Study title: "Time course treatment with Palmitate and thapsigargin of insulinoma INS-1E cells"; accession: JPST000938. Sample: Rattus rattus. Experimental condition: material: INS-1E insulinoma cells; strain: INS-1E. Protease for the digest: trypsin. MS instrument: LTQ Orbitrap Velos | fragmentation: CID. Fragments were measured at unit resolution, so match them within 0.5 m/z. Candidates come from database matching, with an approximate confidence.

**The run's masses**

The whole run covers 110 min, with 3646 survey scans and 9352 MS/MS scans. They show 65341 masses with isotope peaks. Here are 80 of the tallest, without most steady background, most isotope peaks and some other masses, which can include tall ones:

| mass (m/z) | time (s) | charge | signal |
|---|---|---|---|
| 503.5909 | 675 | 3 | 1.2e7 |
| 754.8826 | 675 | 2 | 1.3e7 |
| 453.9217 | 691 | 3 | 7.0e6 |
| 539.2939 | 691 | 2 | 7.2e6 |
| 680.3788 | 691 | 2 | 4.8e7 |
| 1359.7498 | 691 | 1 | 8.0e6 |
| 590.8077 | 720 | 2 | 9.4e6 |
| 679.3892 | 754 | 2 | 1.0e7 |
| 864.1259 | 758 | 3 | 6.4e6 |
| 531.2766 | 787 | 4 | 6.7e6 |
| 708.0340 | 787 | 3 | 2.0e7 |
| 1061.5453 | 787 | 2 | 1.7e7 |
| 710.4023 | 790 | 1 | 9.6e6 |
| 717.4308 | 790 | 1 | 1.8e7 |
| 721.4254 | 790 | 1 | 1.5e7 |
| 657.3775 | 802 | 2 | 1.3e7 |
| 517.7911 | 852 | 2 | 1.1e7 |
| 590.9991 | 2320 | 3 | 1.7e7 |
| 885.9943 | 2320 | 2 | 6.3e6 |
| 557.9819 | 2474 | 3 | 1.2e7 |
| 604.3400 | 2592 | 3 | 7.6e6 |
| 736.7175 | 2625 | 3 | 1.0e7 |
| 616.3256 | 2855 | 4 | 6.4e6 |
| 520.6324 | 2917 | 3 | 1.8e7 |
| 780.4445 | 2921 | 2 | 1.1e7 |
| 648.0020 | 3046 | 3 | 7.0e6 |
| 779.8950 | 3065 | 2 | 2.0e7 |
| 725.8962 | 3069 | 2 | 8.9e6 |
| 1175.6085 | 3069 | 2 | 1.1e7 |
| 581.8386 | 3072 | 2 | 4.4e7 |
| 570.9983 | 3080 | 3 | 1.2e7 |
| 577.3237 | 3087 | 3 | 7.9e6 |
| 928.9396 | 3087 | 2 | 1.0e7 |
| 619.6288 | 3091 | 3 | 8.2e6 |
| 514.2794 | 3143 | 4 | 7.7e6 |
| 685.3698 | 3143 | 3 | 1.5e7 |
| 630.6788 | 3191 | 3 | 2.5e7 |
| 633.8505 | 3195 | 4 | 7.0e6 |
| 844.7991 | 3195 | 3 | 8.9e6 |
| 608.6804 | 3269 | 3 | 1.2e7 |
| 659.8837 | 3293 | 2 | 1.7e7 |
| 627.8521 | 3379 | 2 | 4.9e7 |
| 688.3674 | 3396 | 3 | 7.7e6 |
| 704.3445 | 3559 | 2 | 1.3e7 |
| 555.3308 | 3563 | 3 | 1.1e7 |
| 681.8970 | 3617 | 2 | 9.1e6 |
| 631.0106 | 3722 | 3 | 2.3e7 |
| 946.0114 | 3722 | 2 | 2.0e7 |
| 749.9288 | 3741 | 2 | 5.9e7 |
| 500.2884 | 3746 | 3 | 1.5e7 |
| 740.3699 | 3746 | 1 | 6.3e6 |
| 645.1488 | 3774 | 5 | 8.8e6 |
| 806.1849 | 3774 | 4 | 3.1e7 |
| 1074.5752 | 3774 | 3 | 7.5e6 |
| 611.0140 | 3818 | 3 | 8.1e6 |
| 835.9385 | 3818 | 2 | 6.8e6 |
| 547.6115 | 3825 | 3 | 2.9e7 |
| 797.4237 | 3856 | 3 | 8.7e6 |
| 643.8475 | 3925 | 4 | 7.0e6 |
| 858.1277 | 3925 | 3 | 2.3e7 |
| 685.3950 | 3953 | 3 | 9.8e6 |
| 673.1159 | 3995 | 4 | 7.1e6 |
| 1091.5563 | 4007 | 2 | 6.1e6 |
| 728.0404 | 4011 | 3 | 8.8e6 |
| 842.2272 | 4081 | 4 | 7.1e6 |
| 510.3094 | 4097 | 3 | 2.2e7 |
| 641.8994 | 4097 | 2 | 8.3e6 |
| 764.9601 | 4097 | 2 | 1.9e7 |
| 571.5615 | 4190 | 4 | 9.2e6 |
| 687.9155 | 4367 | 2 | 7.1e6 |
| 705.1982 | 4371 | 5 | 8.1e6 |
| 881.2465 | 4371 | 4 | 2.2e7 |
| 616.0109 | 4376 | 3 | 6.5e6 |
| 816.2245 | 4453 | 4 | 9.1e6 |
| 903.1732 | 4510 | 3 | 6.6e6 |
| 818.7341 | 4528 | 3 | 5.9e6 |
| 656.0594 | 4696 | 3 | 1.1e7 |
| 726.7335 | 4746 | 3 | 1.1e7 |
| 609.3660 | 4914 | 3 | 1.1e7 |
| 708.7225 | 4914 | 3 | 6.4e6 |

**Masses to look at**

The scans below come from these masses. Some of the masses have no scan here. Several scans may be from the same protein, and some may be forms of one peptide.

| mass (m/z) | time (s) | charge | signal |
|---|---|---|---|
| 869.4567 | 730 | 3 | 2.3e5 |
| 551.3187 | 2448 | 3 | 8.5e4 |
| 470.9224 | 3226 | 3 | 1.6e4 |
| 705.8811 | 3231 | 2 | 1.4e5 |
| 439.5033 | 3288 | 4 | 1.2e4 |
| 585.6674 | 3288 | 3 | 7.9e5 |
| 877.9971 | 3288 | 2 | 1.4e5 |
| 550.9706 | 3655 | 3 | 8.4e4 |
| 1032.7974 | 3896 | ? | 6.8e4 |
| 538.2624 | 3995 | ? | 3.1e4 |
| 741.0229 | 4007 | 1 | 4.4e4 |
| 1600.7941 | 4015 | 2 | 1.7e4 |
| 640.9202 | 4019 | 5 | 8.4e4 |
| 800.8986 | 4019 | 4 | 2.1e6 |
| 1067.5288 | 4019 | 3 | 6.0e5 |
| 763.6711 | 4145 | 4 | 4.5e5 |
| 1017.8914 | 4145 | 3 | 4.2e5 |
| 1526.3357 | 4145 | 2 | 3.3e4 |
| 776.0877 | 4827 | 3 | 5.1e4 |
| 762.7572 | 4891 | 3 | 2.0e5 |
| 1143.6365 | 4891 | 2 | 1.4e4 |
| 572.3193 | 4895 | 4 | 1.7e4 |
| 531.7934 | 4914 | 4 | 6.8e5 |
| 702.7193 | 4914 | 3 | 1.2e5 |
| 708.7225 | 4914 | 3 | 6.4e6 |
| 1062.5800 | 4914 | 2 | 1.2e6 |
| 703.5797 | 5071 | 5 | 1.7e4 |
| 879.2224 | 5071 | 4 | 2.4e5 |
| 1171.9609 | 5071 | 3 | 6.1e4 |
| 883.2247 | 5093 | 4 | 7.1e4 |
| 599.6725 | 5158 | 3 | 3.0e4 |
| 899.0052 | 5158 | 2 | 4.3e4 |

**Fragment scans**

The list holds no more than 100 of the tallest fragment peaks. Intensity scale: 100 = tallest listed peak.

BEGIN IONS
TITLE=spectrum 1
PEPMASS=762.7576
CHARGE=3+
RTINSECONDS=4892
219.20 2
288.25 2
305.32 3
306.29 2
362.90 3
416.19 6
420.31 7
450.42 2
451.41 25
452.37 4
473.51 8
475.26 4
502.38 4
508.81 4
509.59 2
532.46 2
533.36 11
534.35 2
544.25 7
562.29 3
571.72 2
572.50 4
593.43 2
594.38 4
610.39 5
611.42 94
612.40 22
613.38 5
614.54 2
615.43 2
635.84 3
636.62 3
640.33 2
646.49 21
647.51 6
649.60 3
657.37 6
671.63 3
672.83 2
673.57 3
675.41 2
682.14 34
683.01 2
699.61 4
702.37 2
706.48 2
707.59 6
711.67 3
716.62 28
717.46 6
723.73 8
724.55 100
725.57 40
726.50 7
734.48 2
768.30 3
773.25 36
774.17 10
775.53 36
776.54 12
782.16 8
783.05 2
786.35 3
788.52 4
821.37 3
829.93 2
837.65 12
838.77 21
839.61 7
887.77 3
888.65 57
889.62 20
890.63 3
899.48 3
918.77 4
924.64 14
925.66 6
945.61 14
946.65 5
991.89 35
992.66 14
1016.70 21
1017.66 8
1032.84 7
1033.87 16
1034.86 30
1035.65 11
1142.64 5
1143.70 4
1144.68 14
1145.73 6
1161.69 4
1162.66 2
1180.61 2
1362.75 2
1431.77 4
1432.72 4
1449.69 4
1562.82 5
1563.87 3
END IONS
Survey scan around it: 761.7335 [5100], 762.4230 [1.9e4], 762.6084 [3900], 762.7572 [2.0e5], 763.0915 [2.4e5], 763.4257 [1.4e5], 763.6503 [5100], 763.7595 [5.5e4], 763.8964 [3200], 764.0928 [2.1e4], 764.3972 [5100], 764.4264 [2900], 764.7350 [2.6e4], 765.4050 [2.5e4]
Fragment matches: 451.41 is y1, 611.42 is y2, 724.55 is y3, 837.65 is y4, 924.64 is y5, 1142.64 is y6, 635.84 is y7^2, 671.63 is y8^2, 420.31 is b1, 533.36 is b2, 646.49 is b3, 775.53 is b4, 888.65 is b5, 945.61 is b6, 473.51 is b6^2, 1016.70 is b7, 1144.68 is b8, 1362.75 is b9, 682.14 is b9^2, 1562.82 is b11, 782.16 is b11^2, 838.77 is b12^2, 593.43 is y2-H2O, 594.38 is y2-NH3, 706.48 is y3-H2O, 716.62 is b10-H2O^2, 773.25 is b11-H2O^2, 452.37 is y1 isotope, 534.35 is b2 isotope, 612.40 is y2 isotope, 647.51 is b3 isotope, 776.54 is b4 isotope, 889.62 is b5 isotope, 925.66 is y5 isotope, 946.65 is b6 isotope, 1017.66 is b7 isotope, 1143.70 is y6 isotope, 1145.73 is b8 isotope, 1563.87 is b11 isotope
Matches:
- [iTRAQ8plex]-DILEIGAQW[Dioxidation]SILC[Carbamidomethyl]K[iTRAQ8plex] | 0.90
From: 26S proteasome non-ATPase regulatory subunit 8 (Psmd8, F1LMQ3, Rattus norvegicus)

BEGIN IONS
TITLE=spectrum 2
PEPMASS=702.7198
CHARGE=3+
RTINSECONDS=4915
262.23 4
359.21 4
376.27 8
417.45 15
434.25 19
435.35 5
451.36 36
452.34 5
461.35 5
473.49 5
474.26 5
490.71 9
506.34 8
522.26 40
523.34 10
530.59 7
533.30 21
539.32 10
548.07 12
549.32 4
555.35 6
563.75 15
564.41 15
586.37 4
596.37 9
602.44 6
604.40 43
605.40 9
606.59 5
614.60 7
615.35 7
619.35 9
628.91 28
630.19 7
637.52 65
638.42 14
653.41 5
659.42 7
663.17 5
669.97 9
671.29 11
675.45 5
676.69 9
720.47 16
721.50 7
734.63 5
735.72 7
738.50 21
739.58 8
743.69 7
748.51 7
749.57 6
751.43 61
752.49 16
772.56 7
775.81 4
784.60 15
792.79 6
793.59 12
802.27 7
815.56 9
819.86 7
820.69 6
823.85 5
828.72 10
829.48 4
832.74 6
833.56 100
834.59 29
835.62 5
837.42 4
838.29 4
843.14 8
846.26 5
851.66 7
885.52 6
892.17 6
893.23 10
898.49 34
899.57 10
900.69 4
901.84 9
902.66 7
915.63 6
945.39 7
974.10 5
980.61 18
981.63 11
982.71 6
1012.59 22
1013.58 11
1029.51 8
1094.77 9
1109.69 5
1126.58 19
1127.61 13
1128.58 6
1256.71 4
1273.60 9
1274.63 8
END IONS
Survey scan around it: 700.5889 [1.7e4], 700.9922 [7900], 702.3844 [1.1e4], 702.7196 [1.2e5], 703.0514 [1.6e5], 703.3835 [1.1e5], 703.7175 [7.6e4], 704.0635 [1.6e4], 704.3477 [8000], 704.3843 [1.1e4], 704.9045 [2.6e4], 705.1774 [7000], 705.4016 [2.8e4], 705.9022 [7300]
Fragment matches: 451.36 is y1, 522.26 is y2, 619.35 is y3, 720.47 is y4, 833.56 is y5, 417.45 is y5^2, 980.61 is y6, 490.71 is y6^2, 1094.77 is y7, 548.07 is y7^2, 434.25 is b1, 533.30 is b2, 604.40 is b3, 751.43 is b4, 898.49 is b5, 1012.59 is b6, 1126.58 is b7, 563.75 is b7^2, 1273.60 is b8, 637.52 is b8^2, 815.56 is y5-H2O, 586.37 is b3-H2O, 435.35 is b1 isotope, 452.34 is y1 isotope, 523.34 is y2 isotope, 605.40 is b3 isotope, 721.50 is y4 isotope, 752.49 is b4 isotope, 834.59 is y5 isotope, 899.57 is b5 isotope, 981.63 is y6 isotope, 1013.58 is b6 isotope, 1127.61 is b7 isotope, 1274.63 is b8 isotope
Matches:
- [iTRAQ8plex]-EVAFFNNFLTD[Dehydrated]AK[iTRAQ8plex] | 0.55
- [iTRAQ8plex]-EVAFFNNFLT[Dehydrated]DAK[iTRAQ8plex] | 0.25
Too few site-determining ions to place the modification firmly.
From: Arsenite-resistance protein 2 (Srrt, A0A8I6AM26, Rattus norvegicus), if the peptide is right

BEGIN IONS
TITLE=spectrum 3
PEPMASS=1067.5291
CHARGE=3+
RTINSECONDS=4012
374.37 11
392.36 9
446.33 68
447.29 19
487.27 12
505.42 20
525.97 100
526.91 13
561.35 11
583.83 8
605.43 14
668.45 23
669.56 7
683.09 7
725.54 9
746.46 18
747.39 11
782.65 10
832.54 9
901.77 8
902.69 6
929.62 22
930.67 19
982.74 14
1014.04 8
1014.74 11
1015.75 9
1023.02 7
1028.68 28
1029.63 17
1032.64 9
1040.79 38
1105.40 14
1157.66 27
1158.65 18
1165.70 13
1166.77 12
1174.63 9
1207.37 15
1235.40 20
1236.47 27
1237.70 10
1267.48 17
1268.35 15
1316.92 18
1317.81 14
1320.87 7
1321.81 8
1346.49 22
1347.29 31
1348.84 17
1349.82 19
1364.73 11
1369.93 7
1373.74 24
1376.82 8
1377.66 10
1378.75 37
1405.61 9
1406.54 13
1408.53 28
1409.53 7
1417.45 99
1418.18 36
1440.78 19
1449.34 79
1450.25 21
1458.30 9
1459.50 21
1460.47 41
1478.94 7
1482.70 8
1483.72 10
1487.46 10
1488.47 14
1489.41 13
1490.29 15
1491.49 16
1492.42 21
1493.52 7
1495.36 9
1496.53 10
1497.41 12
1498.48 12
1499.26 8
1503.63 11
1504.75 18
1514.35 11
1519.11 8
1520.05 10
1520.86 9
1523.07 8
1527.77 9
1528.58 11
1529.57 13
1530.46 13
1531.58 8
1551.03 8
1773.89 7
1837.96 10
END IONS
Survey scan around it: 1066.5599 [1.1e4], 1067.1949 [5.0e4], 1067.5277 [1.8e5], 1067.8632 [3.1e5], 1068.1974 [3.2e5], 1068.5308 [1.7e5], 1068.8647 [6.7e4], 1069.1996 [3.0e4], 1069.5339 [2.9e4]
Fragment matches: 446.33 is y4, 561.35 is y5, 525.97 is y7^2, 1165.70 is y8, 1364.73 is y10, 683.09 is y10^2, 1551.03 is y12, 1267.48 is y20^2, 1348.84 is y21^2, 392.36 is b1, 505.42 is b2, 668.45 is b3, 725.54 is b4, 929.62 is b6, 1028.68 is b7, 1157.66 is b8, 1320.87 is b18^2, 1032.64 is y7-H2O, 1504.75 is b22-H2O^2, 447.29 is y4 isotope, 669.56 is b3 isotope, 1029.63 is b7 isotope, 1158.65 is b8 isotope, 1166.77 is y8 isotope
Matches:
- [iTRAQ8plex]-SLYGGFVEW[Dioxidation]QM[Oxidation]GEQADGK[iTRAQ8plex]DSIAR | 0.85
From: Diphosphomevalonate decarboxylase (Mvd, Q62967, Rattus norvegicus)

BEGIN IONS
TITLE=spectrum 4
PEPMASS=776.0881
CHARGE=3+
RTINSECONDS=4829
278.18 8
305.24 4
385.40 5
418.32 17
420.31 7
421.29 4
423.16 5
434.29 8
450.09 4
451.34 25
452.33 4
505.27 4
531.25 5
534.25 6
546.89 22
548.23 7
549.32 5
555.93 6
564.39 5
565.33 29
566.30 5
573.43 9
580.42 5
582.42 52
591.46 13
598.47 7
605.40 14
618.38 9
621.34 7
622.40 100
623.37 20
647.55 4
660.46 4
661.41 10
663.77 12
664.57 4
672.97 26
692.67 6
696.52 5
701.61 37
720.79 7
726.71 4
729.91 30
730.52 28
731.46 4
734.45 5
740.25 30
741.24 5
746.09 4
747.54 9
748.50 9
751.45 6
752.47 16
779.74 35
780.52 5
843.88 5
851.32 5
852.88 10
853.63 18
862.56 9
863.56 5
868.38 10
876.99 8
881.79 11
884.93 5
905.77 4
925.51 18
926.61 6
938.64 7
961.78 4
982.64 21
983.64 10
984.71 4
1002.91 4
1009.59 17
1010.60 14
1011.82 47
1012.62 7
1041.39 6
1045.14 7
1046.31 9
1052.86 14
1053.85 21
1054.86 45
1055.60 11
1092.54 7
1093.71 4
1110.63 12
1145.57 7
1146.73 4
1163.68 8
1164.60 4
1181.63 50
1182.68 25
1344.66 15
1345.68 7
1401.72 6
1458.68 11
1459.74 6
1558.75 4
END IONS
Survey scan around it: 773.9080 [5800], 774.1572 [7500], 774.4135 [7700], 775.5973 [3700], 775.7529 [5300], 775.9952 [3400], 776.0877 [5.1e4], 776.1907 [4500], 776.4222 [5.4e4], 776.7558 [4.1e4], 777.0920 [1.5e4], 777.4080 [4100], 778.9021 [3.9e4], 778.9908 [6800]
Fragment matches: 451.34 is y1, 565.33 is y2, 622.40 is y3, 925.51 is y6, 982.64 is y7, 1145.57 is y8, 573.43 is y8^2, 418.32 is b1, 618.38 is b3, 747.54 is b4, 862.56 is b5, 1009.59 is b6, 1110.63 is b7, 1181.63 is b8, 591.46 is b8^2, 1344.66 is b9, 672.97 is b9^2, 1401.72 is b10, 701.61 is b10^2, 1458.68 is b11, 729.91 is b11^2, 779.74 is b12^2, 852.88 is b13^2, 881.79 is b14^2, 938.64 is b15^2, 434.29 is y1-NH3, 605.40 is y3-NH3, 751.45 is y4-H2O, 752.47 is y4-NH3, 1092.54 is b7-H2O, 1163.68 is b8-H2O, 582.42 is b8-H2O^2, 663.77 is b9-H2O^2, 452.33 is y1 isotope, 566.30 is y2 isotope, 623.37 is y3 isotope, 863.56 is b5 isotope, 926.61 is y6 isotope, 983.64 is y7 isotope, 1093.71 is b7-H2O isotope, 1146.73 is y8 isotope, 1164.60 is b8-H2O isotope, 1182.68 is b8 isotope, 1345.68 is b9 isotope, 1459.74 is b11 isotope
Matches:
- [iTRAQ8plex]-LSIEDFTAYGGVFGNK[iTRAQ8plex] | 0.99
From: V-type proton ATPase subunit S1 (Atp6ap1, O54715, Rattus norvegicus)

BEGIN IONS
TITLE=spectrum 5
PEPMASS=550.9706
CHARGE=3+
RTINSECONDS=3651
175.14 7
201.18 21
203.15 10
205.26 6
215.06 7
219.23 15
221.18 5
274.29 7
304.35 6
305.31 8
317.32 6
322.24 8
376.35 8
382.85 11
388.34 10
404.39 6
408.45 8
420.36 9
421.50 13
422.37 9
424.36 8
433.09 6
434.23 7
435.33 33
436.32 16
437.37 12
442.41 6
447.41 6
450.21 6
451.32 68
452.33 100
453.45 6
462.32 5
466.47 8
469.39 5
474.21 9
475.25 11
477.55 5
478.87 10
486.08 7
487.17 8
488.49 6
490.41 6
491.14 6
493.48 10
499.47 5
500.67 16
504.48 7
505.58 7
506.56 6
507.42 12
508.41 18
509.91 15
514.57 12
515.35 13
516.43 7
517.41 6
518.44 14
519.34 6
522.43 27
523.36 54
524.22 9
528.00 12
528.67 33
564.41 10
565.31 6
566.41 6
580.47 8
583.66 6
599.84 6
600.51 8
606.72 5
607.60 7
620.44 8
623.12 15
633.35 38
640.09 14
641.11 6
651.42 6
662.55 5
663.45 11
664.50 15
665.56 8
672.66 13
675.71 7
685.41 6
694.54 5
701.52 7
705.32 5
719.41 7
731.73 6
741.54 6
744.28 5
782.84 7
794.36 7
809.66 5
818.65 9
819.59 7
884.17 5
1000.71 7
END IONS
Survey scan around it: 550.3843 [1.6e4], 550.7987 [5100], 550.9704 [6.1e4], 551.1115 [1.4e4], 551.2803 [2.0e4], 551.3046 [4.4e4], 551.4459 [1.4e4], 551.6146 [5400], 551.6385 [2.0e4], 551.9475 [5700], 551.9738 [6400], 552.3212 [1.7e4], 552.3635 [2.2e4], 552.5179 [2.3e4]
Fragment matches: no ion series assigned
Matches: no peptide assigned

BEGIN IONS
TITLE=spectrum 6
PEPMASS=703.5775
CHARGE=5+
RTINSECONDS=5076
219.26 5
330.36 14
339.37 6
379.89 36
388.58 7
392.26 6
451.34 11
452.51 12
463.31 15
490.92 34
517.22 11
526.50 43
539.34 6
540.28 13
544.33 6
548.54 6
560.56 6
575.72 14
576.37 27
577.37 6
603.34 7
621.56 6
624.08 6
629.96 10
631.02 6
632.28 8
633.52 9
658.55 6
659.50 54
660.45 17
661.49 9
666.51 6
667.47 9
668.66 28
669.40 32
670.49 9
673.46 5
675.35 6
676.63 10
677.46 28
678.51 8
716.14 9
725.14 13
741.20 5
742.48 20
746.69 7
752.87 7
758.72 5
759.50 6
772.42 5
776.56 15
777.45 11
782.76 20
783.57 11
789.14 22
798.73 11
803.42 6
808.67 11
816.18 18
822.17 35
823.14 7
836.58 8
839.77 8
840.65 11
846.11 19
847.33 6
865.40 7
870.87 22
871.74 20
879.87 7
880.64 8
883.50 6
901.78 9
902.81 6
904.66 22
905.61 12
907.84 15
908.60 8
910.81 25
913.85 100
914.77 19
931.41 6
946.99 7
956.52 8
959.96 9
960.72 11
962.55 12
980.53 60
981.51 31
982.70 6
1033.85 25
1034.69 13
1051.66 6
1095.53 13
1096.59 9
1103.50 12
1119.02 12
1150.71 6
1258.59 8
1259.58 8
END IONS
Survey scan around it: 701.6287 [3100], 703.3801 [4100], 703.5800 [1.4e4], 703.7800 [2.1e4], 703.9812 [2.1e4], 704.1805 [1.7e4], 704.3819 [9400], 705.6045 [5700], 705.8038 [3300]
Fragment matches: 540.28 is y4, 669.40 is y5, 883.50 is y7, 980.53 is y8, 490.92 is y8^2, 1095.53 is y9, 1258.59 is y10, 629.96 is y10^2, 846.11 is y11^2, 910.81 is y12^2, 959.96 is y13^2, 1033.85 is y14^2, 789.14 is y17^3, 822.17 is y18^3, 913.85 is y20^3, 392.26 is b1, 463.31 is b2, 576.37 is b3, 677.46 is b4, 776.56 is b5, 904.66 is b6, 1051.66 is b7, 526.50 is b7^2, 1150.71 is b8, 798.73 is b12^2, 962.55 is y8-H2O, 659.50 is b4-H2O, 577.37 is b3 isotope, 660.45 is b4-H2O isotope, 670.49 is y5 isotope, 678.51 is b4 isotope, 905.61 is b6 isotope, 981.51 is y8 isotope, 1096.59 is y9 isotope, 1259.58 is y10 isotope
Matches:
- [iTRAQ8plex]-SALTVQFVQGIFVEK[iTRAQ8plex]YDPTIEDSYR | 0.99
From: Ras-related protein Rap-1A (Rap1a, P62836, Rattus norvegicus) (or a close relative)

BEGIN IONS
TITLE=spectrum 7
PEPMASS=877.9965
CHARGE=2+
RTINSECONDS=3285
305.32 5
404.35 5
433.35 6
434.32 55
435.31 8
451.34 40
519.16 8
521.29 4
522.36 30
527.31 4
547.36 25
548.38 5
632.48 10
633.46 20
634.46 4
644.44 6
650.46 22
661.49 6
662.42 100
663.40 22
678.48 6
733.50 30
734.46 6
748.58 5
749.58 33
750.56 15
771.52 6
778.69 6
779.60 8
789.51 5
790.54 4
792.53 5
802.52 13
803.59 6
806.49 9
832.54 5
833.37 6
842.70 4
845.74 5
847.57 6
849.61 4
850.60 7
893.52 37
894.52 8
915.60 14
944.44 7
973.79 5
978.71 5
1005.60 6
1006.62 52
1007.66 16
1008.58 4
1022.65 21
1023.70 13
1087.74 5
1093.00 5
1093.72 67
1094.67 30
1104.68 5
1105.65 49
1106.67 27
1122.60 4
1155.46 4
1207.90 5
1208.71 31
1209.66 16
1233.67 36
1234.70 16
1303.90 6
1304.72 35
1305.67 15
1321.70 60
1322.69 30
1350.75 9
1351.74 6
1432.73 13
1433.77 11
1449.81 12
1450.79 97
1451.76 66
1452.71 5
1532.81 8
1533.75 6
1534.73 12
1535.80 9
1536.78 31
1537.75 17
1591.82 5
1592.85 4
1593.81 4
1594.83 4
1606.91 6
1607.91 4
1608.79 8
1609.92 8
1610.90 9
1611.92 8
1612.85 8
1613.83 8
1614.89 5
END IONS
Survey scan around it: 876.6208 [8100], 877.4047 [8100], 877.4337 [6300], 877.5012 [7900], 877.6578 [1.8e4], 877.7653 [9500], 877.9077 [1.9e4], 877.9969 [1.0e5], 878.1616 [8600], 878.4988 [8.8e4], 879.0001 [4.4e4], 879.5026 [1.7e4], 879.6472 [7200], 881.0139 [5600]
Fragment matches: 451.34 is y1, 522.36 is y2, 650.46 is y3, 749.58 is y4, 1022.65 is y6, 1093.72 is y7, 1208.71 is y8, 1321.70 is y9, 661.49 is y9^2, 434.32 is b1, 547.36 is b2, 662.42 is b3, 733.50 is b4, 893.52 is b5, 1006.62 is b6, 1105.65 is b7, 1233.67 is b8, 1304.72 is b9, 433.35 is y1-H2O, 632.48 is y3-H2O, 633.46 is y3-NH3, 1005.60 is y6-NH3, 644.44 is b3-H2O, 1087.74 is b7-H2O, 435.31 is b1 isotope, 548.38 is b2 isotope, 663.40 is b3 isotope, 734.46 is b4 isotope, 750.56 is y4 isotope, 894.52 is b5 isotope, 1007.66 is b6 isotope, 1023.70 is y6 isotope, 1094.67 is y7 isotope, 1106.67 is b7 isotope, 1209.66 is y8 isotope, 1234.70 is b8 isotope, 1305.67 is b9 isotope, 1322.69 is y9 isotope
Matches:
- [iTRAQ8plex]-EIDAC[Carbamidomethyl]IVQAK[iTRAQ8plex] | 0.99
From: Receptor expression-enhancing protein 4 (Reep4, Q4QQW1, Rattus norvegicus)

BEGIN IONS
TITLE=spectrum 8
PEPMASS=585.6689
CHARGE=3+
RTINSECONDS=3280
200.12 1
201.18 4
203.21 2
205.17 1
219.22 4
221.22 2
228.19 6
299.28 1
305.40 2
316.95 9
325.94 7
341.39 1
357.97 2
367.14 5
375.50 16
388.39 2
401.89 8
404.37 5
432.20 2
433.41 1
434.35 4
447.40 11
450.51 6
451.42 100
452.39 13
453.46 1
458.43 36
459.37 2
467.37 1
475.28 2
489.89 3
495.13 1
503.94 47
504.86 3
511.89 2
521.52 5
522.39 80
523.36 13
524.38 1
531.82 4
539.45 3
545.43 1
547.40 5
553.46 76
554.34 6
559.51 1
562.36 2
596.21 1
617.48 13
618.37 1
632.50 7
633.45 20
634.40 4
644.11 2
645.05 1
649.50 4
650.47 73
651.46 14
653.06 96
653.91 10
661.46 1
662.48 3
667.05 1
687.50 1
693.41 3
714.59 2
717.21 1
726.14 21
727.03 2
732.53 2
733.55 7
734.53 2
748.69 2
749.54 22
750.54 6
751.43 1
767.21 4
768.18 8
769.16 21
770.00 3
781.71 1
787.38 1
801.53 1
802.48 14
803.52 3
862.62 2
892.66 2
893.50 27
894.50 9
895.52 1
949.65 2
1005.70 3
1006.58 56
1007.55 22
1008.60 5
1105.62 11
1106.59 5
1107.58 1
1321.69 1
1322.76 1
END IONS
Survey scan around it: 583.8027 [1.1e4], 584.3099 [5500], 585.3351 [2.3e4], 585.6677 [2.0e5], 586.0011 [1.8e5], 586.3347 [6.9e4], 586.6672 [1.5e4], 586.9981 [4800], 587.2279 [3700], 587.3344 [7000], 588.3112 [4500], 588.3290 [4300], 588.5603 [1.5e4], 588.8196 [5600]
Same neutral mass as scan 7, at another charge and at about the same time. Shared peaks include that scan's b4, b5, b6, b7, y1, y2, y3 and y4.
Fragment matches: 451.42 is y1, 522.39 is y2, 650.47 is y3, 325.94 is y3^2, 749.54 is y4, 375.50 is y4^2, 862.62 is y5, 662.48 is b3, 733.55 is b4, 893.50 is b5, 447.40 is b5^2, 1006.58 is b6, 503.94 is b6^2, 1105.62 is b7, 553.46 is b7^2, 617.48 is b8^2, 653.06 is b9^2, 632.50 is y3-H2O, 633.45 is y3-NH3, 732.53 is y4-NH3, 452.39 is y1 isotope, 523.36 is y2 isotope, 651.46 is y3 isotope, 734.53 is b4 isotope, 750.54 is y4 isotope, 894.50 is b5 isotope, 1007.55 is b6 isotope, 1106.59 is b7 isotope
Matches:
- [iTRAQ8plex]-EIDAC[Carbamidomethyl]IVQAK[iTRAQ8plex] | 0.99
From: Receptor expression-enhancing protein 4 (Reep4, Q4QQW1, Rattus norvegicus)

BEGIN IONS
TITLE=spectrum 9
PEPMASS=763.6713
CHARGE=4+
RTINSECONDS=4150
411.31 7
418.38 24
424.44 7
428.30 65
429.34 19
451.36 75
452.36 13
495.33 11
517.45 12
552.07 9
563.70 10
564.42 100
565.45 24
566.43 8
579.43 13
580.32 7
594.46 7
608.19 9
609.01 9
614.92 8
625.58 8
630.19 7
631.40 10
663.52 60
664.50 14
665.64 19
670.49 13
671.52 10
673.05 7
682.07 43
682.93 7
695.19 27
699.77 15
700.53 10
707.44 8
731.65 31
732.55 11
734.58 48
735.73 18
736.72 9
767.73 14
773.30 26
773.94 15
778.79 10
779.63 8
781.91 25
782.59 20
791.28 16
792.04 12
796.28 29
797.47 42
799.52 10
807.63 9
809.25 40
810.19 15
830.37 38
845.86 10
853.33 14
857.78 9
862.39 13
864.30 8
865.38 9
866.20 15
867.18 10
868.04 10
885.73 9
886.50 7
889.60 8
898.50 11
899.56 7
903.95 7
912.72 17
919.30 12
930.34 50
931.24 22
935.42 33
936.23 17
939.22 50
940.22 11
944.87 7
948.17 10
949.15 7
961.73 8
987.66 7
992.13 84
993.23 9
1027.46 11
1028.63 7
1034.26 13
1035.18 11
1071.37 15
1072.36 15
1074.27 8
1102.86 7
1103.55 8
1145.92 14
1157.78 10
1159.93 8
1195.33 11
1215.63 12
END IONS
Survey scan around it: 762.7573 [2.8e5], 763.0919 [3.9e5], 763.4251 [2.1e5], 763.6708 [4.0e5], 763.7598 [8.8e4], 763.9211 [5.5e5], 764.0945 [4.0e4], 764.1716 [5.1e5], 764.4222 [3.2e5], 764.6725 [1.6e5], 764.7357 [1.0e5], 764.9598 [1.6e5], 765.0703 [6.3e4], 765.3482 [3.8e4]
Fragment matches: 451.36 is y1, 564.42 is y2, 663.52 is y3, 734.58 is y4, 424.44 is y5^2, 961.73 is y6, 1157.78 is y8, 796.28 is y12^2, 845.86 is y13^2, 919.30 is y14^2, 1145.92 is y18^2, 987.66 is b6, 552.07 is b7^2, 1215.63 is b8, 682.07 is b9^2, 731.65 is b10^2, 781.91 is b11^2, 912.72 is b13^2, 948.17 is b14^2, 1159.93 is b18^2, 1195.33 is b19^2, 939.22 is b14-H2O^2, 452.36 is y1 isotope, 565.45 is y2 isotope, 664.50 is y3 isotope, 735.73 is y4 isotope
Matches:
- [Acetyl]-ASEK[iTRAQ8plex]PQDLM[Oxidation]VTC[Carbamidomethyl]TAPVNIAVIK[iTRAQ8plex] | 0.99
From: Diphosphomevalonate decarboxylase (Mvd, Q62967, Rattus norvegicus)

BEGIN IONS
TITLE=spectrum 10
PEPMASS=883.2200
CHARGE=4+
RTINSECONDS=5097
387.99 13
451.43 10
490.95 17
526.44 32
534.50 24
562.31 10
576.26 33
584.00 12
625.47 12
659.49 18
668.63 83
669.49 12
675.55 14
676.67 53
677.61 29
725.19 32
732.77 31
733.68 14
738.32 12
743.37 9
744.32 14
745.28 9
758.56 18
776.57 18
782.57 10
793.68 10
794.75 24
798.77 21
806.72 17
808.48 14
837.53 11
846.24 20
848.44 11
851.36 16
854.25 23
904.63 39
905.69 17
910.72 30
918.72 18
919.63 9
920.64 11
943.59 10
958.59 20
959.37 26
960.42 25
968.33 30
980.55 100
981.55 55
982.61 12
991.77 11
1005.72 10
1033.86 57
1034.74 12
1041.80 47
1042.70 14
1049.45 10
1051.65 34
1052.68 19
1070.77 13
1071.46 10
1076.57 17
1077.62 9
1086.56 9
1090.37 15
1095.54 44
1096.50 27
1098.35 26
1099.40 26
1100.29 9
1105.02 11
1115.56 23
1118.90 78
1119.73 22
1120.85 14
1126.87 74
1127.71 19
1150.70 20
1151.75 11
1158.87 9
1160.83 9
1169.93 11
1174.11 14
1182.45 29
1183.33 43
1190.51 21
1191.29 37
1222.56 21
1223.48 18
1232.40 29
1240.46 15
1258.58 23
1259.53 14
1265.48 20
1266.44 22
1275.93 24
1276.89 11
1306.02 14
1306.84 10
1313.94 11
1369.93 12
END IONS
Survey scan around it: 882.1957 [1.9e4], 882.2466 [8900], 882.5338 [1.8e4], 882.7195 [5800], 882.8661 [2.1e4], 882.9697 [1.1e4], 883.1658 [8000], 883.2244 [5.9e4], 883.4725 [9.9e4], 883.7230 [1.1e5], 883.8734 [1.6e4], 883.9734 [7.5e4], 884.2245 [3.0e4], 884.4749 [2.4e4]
Fragment matches: no ion series assigned
Matches: no peptide assigned

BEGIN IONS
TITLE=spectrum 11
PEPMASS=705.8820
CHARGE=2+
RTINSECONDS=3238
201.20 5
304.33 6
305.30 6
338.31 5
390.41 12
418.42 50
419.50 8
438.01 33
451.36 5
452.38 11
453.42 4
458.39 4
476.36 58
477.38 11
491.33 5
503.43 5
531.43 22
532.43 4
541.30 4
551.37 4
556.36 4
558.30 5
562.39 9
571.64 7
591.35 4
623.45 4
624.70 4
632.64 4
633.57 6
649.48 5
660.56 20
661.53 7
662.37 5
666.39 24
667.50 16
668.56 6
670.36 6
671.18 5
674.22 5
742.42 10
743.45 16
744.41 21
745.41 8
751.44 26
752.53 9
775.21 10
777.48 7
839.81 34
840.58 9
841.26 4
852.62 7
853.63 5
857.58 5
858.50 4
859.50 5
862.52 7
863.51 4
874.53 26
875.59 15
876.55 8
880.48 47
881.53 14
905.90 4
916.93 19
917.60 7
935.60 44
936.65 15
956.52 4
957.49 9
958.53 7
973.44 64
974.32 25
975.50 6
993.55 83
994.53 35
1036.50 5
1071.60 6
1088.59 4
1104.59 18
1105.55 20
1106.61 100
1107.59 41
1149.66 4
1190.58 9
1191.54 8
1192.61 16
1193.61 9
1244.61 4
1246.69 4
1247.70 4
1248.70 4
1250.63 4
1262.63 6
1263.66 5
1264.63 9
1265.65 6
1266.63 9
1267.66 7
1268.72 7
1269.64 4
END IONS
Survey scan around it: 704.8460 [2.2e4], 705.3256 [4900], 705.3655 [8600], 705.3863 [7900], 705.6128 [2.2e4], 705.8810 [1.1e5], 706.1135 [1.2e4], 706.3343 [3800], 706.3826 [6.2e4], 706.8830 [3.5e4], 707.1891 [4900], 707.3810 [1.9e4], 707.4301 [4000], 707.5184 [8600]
Fragment matches: 476.36 is y4, 591.35 is y5, 751.44 is y6, 880.48 is y7, 993.55 is y8, 418.42 is b1, 531.43 is b2, 660.56 is b3, 935.60 is b5, 1149.66 is b7, 458.39 is y4-H2O, 862.52 is y7-H2O, 917.60 is b5-H2O, 390.41 is a1, 503.43 is a2, 419.50 is b1 isotope, 477.38 is y4 isotope, 532.43 is b2 isotope, 661.53 is b3 isotope, 752.53 is y6 isotope, 881.53 is y7 isotope, 936.65 is b5 isotope, 994.53 is y8 isotope
Matches:
- [iTRAQ8plex]-LIEC[Carbamidomethyl]DTLSR | 0.99
From: Rho GTPase-activating protein 21 (Arhgap21, A0A8I6GDA1, Rattus norvegicus)

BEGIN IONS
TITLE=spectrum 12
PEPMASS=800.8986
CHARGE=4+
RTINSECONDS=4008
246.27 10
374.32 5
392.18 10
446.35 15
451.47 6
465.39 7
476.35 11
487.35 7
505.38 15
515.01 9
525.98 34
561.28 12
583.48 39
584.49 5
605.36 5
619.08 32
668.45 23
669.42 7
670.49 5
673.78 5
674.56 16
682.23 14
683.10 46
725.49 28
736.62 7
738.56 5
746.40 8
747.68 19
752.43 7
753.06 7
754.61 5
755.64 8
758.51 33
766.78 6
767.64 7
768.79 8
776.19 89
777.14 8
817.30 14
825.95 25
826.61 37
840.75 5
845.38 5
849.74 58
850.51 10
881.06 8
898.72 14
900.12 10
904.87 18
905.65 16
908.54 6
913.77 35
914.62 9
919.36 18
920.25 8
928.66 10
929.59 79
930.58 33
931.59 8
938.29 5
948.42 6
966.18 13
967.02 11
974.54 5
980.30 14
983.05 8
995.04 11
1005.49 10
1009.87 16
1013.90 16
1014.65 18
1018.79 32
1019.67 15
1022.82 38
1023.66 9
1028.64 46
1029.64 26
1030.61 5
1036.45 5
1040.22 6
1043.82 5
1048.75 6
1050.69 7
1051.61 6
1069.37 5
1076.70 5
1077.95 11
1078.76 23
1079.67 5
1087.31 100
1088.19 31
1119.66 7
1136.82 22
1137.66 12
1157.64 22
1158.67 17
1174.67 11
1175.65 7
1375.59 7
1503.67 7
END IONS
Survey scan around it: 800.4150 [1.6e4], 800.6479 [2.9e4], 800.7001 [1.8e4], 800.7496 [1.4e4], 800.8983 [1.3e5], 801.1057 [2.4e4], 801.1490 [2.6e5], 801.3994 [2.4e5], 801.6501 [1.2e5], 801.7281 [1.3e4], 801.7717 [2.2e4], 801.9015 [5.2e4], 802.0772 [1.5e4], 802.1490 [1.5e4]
The same neutral mass as scan 3, in a different charge state and at about the same time. Recurring here: that scan's b4, b6, b7, b8, y4, y5, y7^2 and y10^2.
Fragment matches: 246.27 is y2, 446.35 is y4, 561.28 is y5, 1050.69 is y7, 525.98 is y7^2, 583.48 is y8^2, 619.08 is y9^2, 683.10 is y10^2, 747.68 is y11^2, 776.19 is y12^2, 849.74 is y13^2, 913.77 is y14^2, 1022.82 is y15^2, 682.23 is y15^3, 1087.31 is y16^2, 1136.82 is y17^2, 758.51 is y17^3, 505.38 is b2, 668.45 is b3, 725.49 is b4, 929.59 is b6, 1028.64 is b7, 515.01 is b7^2, 1157.64 is b8, 1503.67 is b10, 825.95 is b11^2, 983.05 is b14^2, 1018.79 is b15^2, 738.56 is y11-H2O^2, 487.35 is b2-H2O, 669.42 is b3 isotope, 930.58 is b6 isotope, 1029.64 is b7 isotope, 1158.67 is b8 isotope
Matches:
- [iTRAQ8plex]-SLYGGFVEW[Dioxidation]QM[Oxidation]GEQADGK[iTRAQ8plex]DSIAR | 0.90
From: Diphosphomevalonate decarboxylase (Mvd, Q62967, Rattus norvegicus)

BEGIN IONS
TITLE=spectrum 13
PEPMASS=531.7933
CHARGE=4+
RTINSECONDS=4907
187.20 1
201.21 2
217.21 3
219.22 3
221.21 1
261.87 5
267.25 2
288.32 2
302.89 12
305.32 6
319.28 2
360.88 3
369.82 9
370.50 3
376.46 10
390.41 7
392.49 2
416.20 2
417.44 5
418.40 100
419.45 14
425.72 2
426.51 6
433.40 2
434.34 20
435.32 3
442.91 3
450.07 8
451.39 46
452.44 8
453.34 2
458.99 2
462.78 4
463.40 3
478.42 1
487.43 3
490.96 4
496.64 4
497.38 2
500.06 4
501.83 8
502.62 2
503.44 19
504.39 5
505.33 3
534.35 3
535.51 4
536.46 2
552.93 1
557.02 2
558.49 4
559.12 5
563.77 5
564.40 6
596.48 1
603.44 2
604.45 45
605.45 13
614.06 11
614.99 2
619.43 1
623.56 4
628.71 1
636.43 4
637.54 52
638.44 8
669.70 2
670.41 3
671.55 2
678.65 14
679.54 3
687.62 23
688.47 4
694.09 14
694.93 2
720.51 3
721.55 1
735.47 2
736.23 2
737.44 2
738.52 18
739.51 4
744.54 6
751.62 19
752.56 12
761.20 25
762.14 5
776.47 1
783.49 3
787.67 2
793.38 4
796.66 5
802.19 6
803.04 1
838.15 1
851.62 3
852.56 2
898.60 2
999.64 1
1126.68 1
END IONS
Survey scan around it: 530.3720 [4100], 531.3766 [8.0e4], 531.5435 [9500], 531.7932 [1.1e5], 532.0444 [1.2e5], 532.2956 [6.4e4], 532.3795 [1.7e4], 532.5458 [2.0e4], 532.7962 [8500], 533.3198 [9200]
Fragment matches: 451.39 is y1, 738.52 is y4, 369.82 is y4^2, 851.62 is y5, 500.06 is y6^2, 614.06 is y8^2, 687.62 is y9^2, 761.20 is y10^2, 796.66 is y11^2, 434.34 is b1, 604.45 is b3, 302.89 is b3^2, 751.62 is b4, 376.46 is b4^2, 1126.68 is b7, 694.09 is b9^2, 744.54 is b10^2, 433.40 is y1-H2O, 720.51 is y4-H2O, 678.65 is y9-H2O^2, 637.54 is y3 or b8^2, 435.32 is b1 isotope, 452.44 is y1 isotope, 605.45 is b3 isotope, 721.55 is y4-H2O isotope, 739.51 is y4 isotope, 752.56 is b4 isotope, 852.56 is y5 isotope
Matches:
- [iTRAQ8plex]-EVAFFNNFLTDAK[iTRAQ8plex] | 0.99
From: Arsenite-resistance protein 2 (Srrt, A0A8I6AM26, Rattus norvegicus)

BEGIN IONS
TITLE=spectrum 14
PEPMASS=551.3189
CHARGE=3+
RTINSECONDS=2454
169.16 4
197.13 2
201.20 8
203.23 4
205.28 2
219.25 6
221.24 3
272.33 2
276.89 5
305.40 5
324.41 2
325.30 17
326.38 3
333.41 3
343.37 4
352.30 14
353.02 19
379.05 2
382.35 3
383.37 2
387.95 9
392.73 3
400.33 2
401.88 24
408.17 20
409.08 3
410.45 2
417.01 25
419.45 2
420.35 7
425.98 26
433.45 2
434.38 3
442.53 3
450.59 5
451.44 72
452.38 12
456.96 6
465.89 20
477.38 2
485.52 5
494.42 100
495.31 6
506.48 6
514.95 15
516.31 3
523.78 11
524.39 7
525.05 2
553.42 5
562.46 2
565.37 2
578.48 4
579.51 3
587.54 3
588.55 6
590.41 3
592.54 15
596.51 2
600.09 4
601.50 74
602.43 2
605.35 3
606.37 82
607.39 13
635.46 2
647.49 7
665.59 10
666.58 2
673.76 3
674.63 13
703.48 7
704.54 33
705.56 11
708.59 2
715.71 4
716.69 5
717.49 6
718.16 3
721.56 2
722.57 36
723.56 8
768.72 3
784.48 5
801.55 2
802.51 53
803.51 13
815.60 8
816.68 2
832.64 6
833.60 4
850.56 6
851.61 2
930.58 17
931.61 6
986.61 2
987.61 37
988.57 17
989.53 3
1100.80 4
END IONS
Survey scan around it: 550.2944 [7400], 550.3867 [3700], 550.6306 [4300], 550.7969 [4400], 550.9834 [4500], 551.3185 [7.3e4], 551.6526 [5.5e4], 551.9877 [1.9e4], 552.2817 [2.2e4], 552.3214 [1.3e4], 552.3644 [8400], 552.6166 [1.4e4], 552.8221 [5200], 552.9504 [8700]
Fragment matches: 451.44 is y1, 665.59 is y3, 722.57 is y4, 850.56 is y5, 425.98 is y5^2, 523.78 is y7^2, 420.35 is b1, 477.38 is b2, 606.37 is b3, 703.48 is b4, 352.30 is b4^2, 802.51 is b5, 401.88 is b5^2, 930.58 is b6, 465.89 is b6^2, 987.61 is b7, 494.42 is b7^2, 1100.80 is b8, 601.50 is b9^2, 434.38 is y1-NH3, 647.49 is y3-H2O, 704.54 is y4-H2O, 417.01 is y5-H2O^2, 514.95 is y7-H2O^2, 784.48 is b5-H2O, 592.54 is b9-H2O^2, 578.48 is a3, 452.38 is y1 isotope, 607.39 is b3 isotope, 666.58 is y3 isotope, 723.56 is y4 isotope, 803.51 is b5 isotope, 851.61 is y5 isotope, 931.61 is b6 isotope, 988.57 is b7 isotope
Matches:
- [iTRAQ8plex]-DGEPVQGLTK[iTRAQ8plex] | 0.99
From: Alpha-mannosidase 2C1 (Man2c1, P21139, Rattus norvegicus)

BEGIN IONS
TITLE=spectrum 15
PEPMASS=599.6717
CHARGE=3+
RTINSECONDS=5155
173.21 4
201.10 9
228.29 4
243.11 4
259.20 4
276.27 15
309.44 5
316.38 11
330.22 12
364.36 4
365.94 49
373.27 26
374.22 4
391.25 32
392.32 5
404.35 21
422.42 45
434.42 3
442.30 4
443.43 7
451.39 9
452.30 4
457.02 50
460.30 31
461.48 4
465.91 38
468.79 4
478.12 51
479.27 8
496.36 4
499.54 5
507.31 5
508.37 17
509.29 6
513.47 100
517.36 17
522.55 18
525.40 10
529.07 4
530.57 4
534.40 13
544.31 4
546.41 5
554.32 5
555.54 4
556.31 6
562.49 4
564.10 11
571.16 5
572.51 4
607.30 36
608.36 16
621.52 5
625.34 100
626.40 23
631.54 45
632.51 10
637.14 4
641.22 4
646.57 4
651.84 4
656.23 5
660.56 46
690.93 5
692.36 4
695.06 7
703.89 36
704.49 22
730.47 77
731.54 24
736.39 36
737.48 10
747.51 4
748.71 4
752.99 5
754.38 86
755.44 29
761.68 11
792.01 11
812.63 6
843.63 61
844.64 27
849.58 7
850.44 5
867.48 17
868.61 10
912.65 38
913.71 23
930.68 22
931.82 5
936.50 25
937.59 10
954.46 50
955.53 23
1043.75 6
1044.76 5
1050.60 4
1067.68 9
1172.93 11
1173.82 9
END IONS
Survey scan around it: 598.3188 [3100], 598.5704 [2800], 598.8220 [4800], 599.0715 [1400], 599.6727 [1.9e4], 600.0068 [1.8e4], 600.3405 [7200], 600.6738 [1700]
Fragment matches: 276.27 is y2, 391.25 is y3, 625.34 is y5, 754.38 is y6, 867.48 is y7, 434.42 is y7^2, 954.46 is y8, 1067.68 is y9, 534.40 is y9^2, 404.35 is b1, 517.36 is b2, 631.54 is b3, 316.38 is b3^2, 730.47 is b4, 365.94 is b4^2, 843.63 is b5, 422.42 is b5^2, 930.68 is b6, 465.91 is b6^2, 1043.75 is b7, 522.55 is b7^2, 660.56 is b9^2, 703.89 is b10^2, 761.68 is b11^2, 373.27 is y3-H2O, 460.30 is y4-H2O, 607.30 is y5-H2O, 936.50 is y8-H2O, 1050.60 is y9-NH3, 525.40 is y9-H2O^2, 912.65 is b6-H2O, 457.02 is b6-H2O^2, 513.47 is b7-H2O^2, 478.12 is y4 or y8^2, 392.32 is y3 isotope, 461.48 is y4-H2O isotope, 608.36 is y5-H2O isotope, 626.40 is y5 isotope, 632.51 is b3 isotope, 731.54 is b4 isotope, 755.44 is y6 isotope, 844.64 is b5 isotope, 868.61 is y7 isotope, 913.71 is b6-H2O isotope, 931.82 is b6 isotope, 937.59 is y8-H2O isotope, 955.53 is y8 isotope, 1044.76 is b7 isotope
Matches:
- [iTRAQ8plex]-VLNVISLEFSDTR | 0.99
From: Histone lysine demethylase PHF8 (Phf8, D4AD31, Rattus norvegicus)

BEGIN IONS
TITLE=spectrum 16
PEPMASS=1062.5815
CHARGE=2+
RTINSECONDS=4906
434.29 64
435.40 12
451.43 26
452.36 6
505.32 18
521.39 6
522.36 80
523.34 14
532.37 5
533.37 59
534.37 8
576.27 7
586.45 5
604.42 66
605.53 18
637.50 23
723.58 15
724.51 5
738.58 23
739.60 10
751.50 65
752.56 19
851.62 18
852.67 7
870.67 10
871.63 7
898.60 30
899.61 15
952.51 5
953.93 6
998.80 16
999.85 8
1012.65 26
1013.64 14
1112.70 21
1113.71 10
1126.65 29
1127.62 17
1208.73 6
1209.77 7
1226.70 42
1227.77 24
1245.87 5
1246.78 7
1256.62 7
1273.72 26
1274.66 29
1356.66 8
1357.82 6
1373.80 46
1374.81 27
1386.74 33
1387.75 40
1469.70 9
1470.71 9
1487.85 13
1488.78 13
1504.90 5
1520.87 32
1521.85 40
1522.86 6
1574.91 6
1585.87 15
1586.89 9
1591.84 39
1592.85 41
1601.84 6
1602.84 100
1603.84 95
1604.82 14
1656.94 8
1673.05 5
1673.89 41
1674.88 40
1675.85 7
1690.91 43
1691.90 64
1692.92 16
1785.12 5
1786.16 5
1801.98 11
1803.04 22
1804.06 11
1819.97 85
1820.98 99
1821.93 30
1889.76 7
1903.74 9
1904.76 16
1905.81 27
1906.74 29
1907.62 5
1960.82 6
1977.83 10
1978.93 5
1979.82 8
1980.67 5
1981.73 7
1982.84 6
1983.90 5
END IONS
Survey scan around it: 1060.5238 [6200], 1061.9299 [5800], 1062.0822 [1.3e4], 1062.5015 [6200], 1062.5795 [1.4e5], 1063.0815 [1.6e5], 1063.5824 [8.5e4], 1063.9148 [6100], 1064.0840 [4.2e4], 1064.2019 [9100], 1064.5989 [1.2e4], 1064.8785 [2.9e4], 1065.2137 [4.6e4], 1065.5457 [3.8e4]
Same neutral mass as scan 13, at another charge and at about the same time. Recurring here: scan 13's b1, b3, b4, b7, y1, y4 and y5.
Fragment matches: 451.43 is y1, 522.36 is y2, 637.50 is y3, 738.58 is y4, 851.62 is y5, 998.80 is y6, 1112.70 is y7, 1226.70 is y8, 1373.80 is y9, 1520.87 is y10, 1591.84 is y11, 1690.91 is y12, 434.29 is b1, 533.37 is b2, 604.42 is b3, 751.50 is b4, 898.60 is b5, 1012.65 is b6, 1126.65 is b7, 1273.72 is b8, 1386.74 is b9, 1487.85 is b10, 1602.84 is b11, 1673.89 is b12, 1208.73 is y8-H2O, 1209.77 is y8-NH3, 1356.66 is y9-NH3, 1673.05 is y12-H2O, 586.45 is b3-H2O, 1256.62 is b8-NH3, 1585.87 is b11-NH3, 1656.94 is b12-NH3, 576.27 is a3, 505.32 is a2 or y2-NH3, 435.40 is b1 isotope, 452.36 is y1 isotope, 523.34 is y2 isotope, 534.37 is b2 isotope, 605.53 is b3 isotope, 739.60 is y4 isotope, 752.56 is b4 isotope, 852.67 is y5 isotope, 899.61 is b5 isotope, 999.85 is y6 isotope, 1013.64 is b6 isotope, 1113.71 is y7 isotope, 1127.62 is b7 isotope, 1227.77 is y8 isotope, 1357.82 is y9-NH3 isotope, 1374.81 is y9 isotope, 1488.78 is b10 isotope, 1586.89 is b11-NH3 isotope, 1592.85 is y11 isotope, 1603.84 is b11 isotope, 1674.88 is b12 isotope
Matches:
- [iTRAQ8plex]-EVAFFNNFLTDAK[iTRAQ8plex] | 0.99
From: Arsenite-resistance protein 2 (Srrt, A0A8I6AM26, Rattus norvegicus)

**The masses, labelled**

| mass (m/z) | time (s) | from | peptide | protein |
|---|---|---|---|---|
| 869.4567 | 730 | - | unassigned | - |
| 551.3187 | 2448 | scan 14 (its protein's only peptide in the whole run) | [iTRAQ8plex]-DGEPVQGLTK[iTRAQ8plex] | Man2c1 (rests on one peptide) |
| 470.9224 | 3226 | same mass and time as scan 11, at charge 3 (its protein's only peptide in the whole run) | [iTRAQ8plex]-LIEC[Carbamidomethyl]DTLSR | Arhgap21 (rests on one peptide) |
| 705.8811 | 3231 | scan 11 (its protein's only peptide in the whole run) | [iTRAQ8plex]-LIEC[Carbamidomethyl]DTLSR | Arhgap21 (rests on one peptide) |
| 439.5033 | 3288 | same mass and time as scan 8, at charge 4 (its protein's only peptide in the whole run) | [iTRAQ8plex]-EIDAC[Carbamidomethyl]IVQAK[iTRAQ8plex] | Reep4 (rests on one peptide) |
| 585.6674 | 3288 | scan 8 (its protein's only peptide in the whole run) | [iTRAQ8plex]-EIDAC[Carbamidomethyl]IVQAK[iTRAQ8plex] | Reep4 (rests on one peptide) |
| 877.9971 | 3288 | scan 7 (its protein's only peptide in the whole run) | [iTRAQ8plex]-EIDAC[Carbamidomethyl]IVQAK[iTRAQ8plex] | Reep4 (rests on one peptide) |
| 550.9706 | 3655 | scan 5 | unassigned | - |
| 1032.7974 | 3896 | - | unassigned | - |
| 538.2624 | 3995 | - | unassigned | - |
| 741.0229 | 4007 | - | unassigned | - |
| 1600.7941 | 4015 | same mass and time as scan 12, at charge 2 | [iTRAQ8plex]-SLYGGFVEW[Dioxidation]QM[Oxidation]GEQADGK[iTRAQ8plex]DSIAR | Mvd |
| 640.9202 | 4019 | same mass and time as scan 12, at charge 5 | [iTRAQ8plex]-SLYGGFVEW[Dioxidation]QM[Oxidation]GEQADGK[iTRAQ8plex]DSIAR | Mvd |
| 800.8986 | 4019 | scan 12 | [iTRAQ8plex]-SLYGGFVEW[Dioxidation]QM[Oxidation]GEQADGK[iTRAQ8plex]DSIAR | Mvd |
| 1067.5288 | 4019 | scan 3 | [iTRAQ8plex]-SLYGGFVEW[Dioxidation]QM[Oxidation]GEQADGK[iTRAQ8plex]DSIAR | Mvd |
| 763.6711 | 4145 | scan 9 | [Acetyl]-ASEK[iTRAQ8plex]PQDLM[Oxidation]VTC[Carbamidomethyl]TAPVNIAVIK[iTRAQ8plex] | Mvd |
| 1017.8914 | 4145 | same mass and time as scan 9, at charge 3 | [Acetyl]-ASEK[iTRAQ8plex]PQDLM[Oxidation]VTC[Carbamidomethyl]TAPVNIAVIK[iTRAQ8plex] | Mvd |
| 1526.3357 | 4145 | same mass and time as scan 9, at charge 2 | [Acetyl]-ASEK[iTRAQ8plex]PQDLM[Oxidation]VTC[Carbamidomethyl]TAPVNIAVIK[iTRAQ8plex] | Mvd |
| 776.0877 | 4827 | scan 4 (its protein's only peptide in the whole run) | [iTRAQ8plex]-LSIEDFTAYGGVFGNK[iTRAQ8plex] | Atp6ap1 (rests on one peptide) |
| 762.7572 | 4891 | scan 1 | [iTRAQ8plex]-DILEIGAQW[Dioxidation]SILC[Carbamidomethyl]K[iTRAQ8plex] | Psmd8 |
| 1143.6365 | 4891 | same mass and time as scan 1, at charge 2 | [iTRAQ8plex]-DILEIGAQW[Dioxidation]SILC[Carbamidomethyl]K[iTRAQ8plex] | Psmd8 |
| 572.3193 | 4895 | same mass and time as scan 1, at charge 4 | [iTRAQ8plex]-DILEIGAQW[Dioxidation]SILC[Carbamidomethyl]K[iTRAQ8plex] | Psmd8 |
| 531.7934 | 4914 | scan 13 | [iTRAQ8plex]-EVAFFNNFLTDAK[iTRAQ8plex] | Srrt |
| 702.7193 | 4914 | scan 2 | [iTRAQ8plex]-EVAFFNNFLTD[Dehydrated]AK[iTRAQ8plex] (uncertain) | Srrt, if the peptide is right |
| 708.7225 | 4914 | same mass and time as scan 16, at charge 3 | [iTRAQ8plex]-EVAFFNNFLTDAK[iTRAQ8plex] | Srrt |
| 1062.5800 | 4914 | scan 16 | [iTRAQ8plex]-EVAFFNNFLTDAK[iTRAQ8plex] | Srrt |
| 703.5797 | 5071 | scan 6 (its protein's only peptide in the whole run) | [iTRAQ8plex]-SALTVQFVQGIFVEK[iTRAQ8plex]YDPTIEDSYR | Rap1a (or a close relative) (rests on one peptide) |
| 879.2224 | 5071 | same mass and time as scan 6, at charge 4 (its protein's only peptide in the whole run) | [iTRAQ8plex]-SALTVQFVQGIFVEK[iTRAQ8plex]YDPTIEDSYR | Rap1a (or a close relative) (rests on one peptide) |
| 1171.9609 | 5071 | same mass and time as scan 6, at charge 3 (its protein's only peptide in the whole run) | [iTRAQ8plex]-SALTVQFVQGIFVEK[iTRAQ8plex]YDPTIEDSYR | Rap1a (or a close relative) (rests on one peptide) |
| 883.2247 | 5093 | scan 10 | unassigned | - |
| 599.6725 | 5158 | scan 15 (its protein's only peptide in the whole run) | [iTRAQ8plex]-VLNVISLEFSDTR | Phf8 (rests on one peptide) |
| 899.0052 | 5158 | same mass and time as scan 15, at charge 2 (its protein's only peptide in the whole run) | [iTRAQ8plex]-VLNVISLEFSDTR | Phf8 (rests on one peptide) |

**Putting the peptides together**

- Scans 3, 9 and 12: 2 peptides of Diphosphomevalonate decarboxylase (Mvd, Q62967, Rattus norvegicus). These scans cover residues 2-23 and 163-185 of its 401 residues.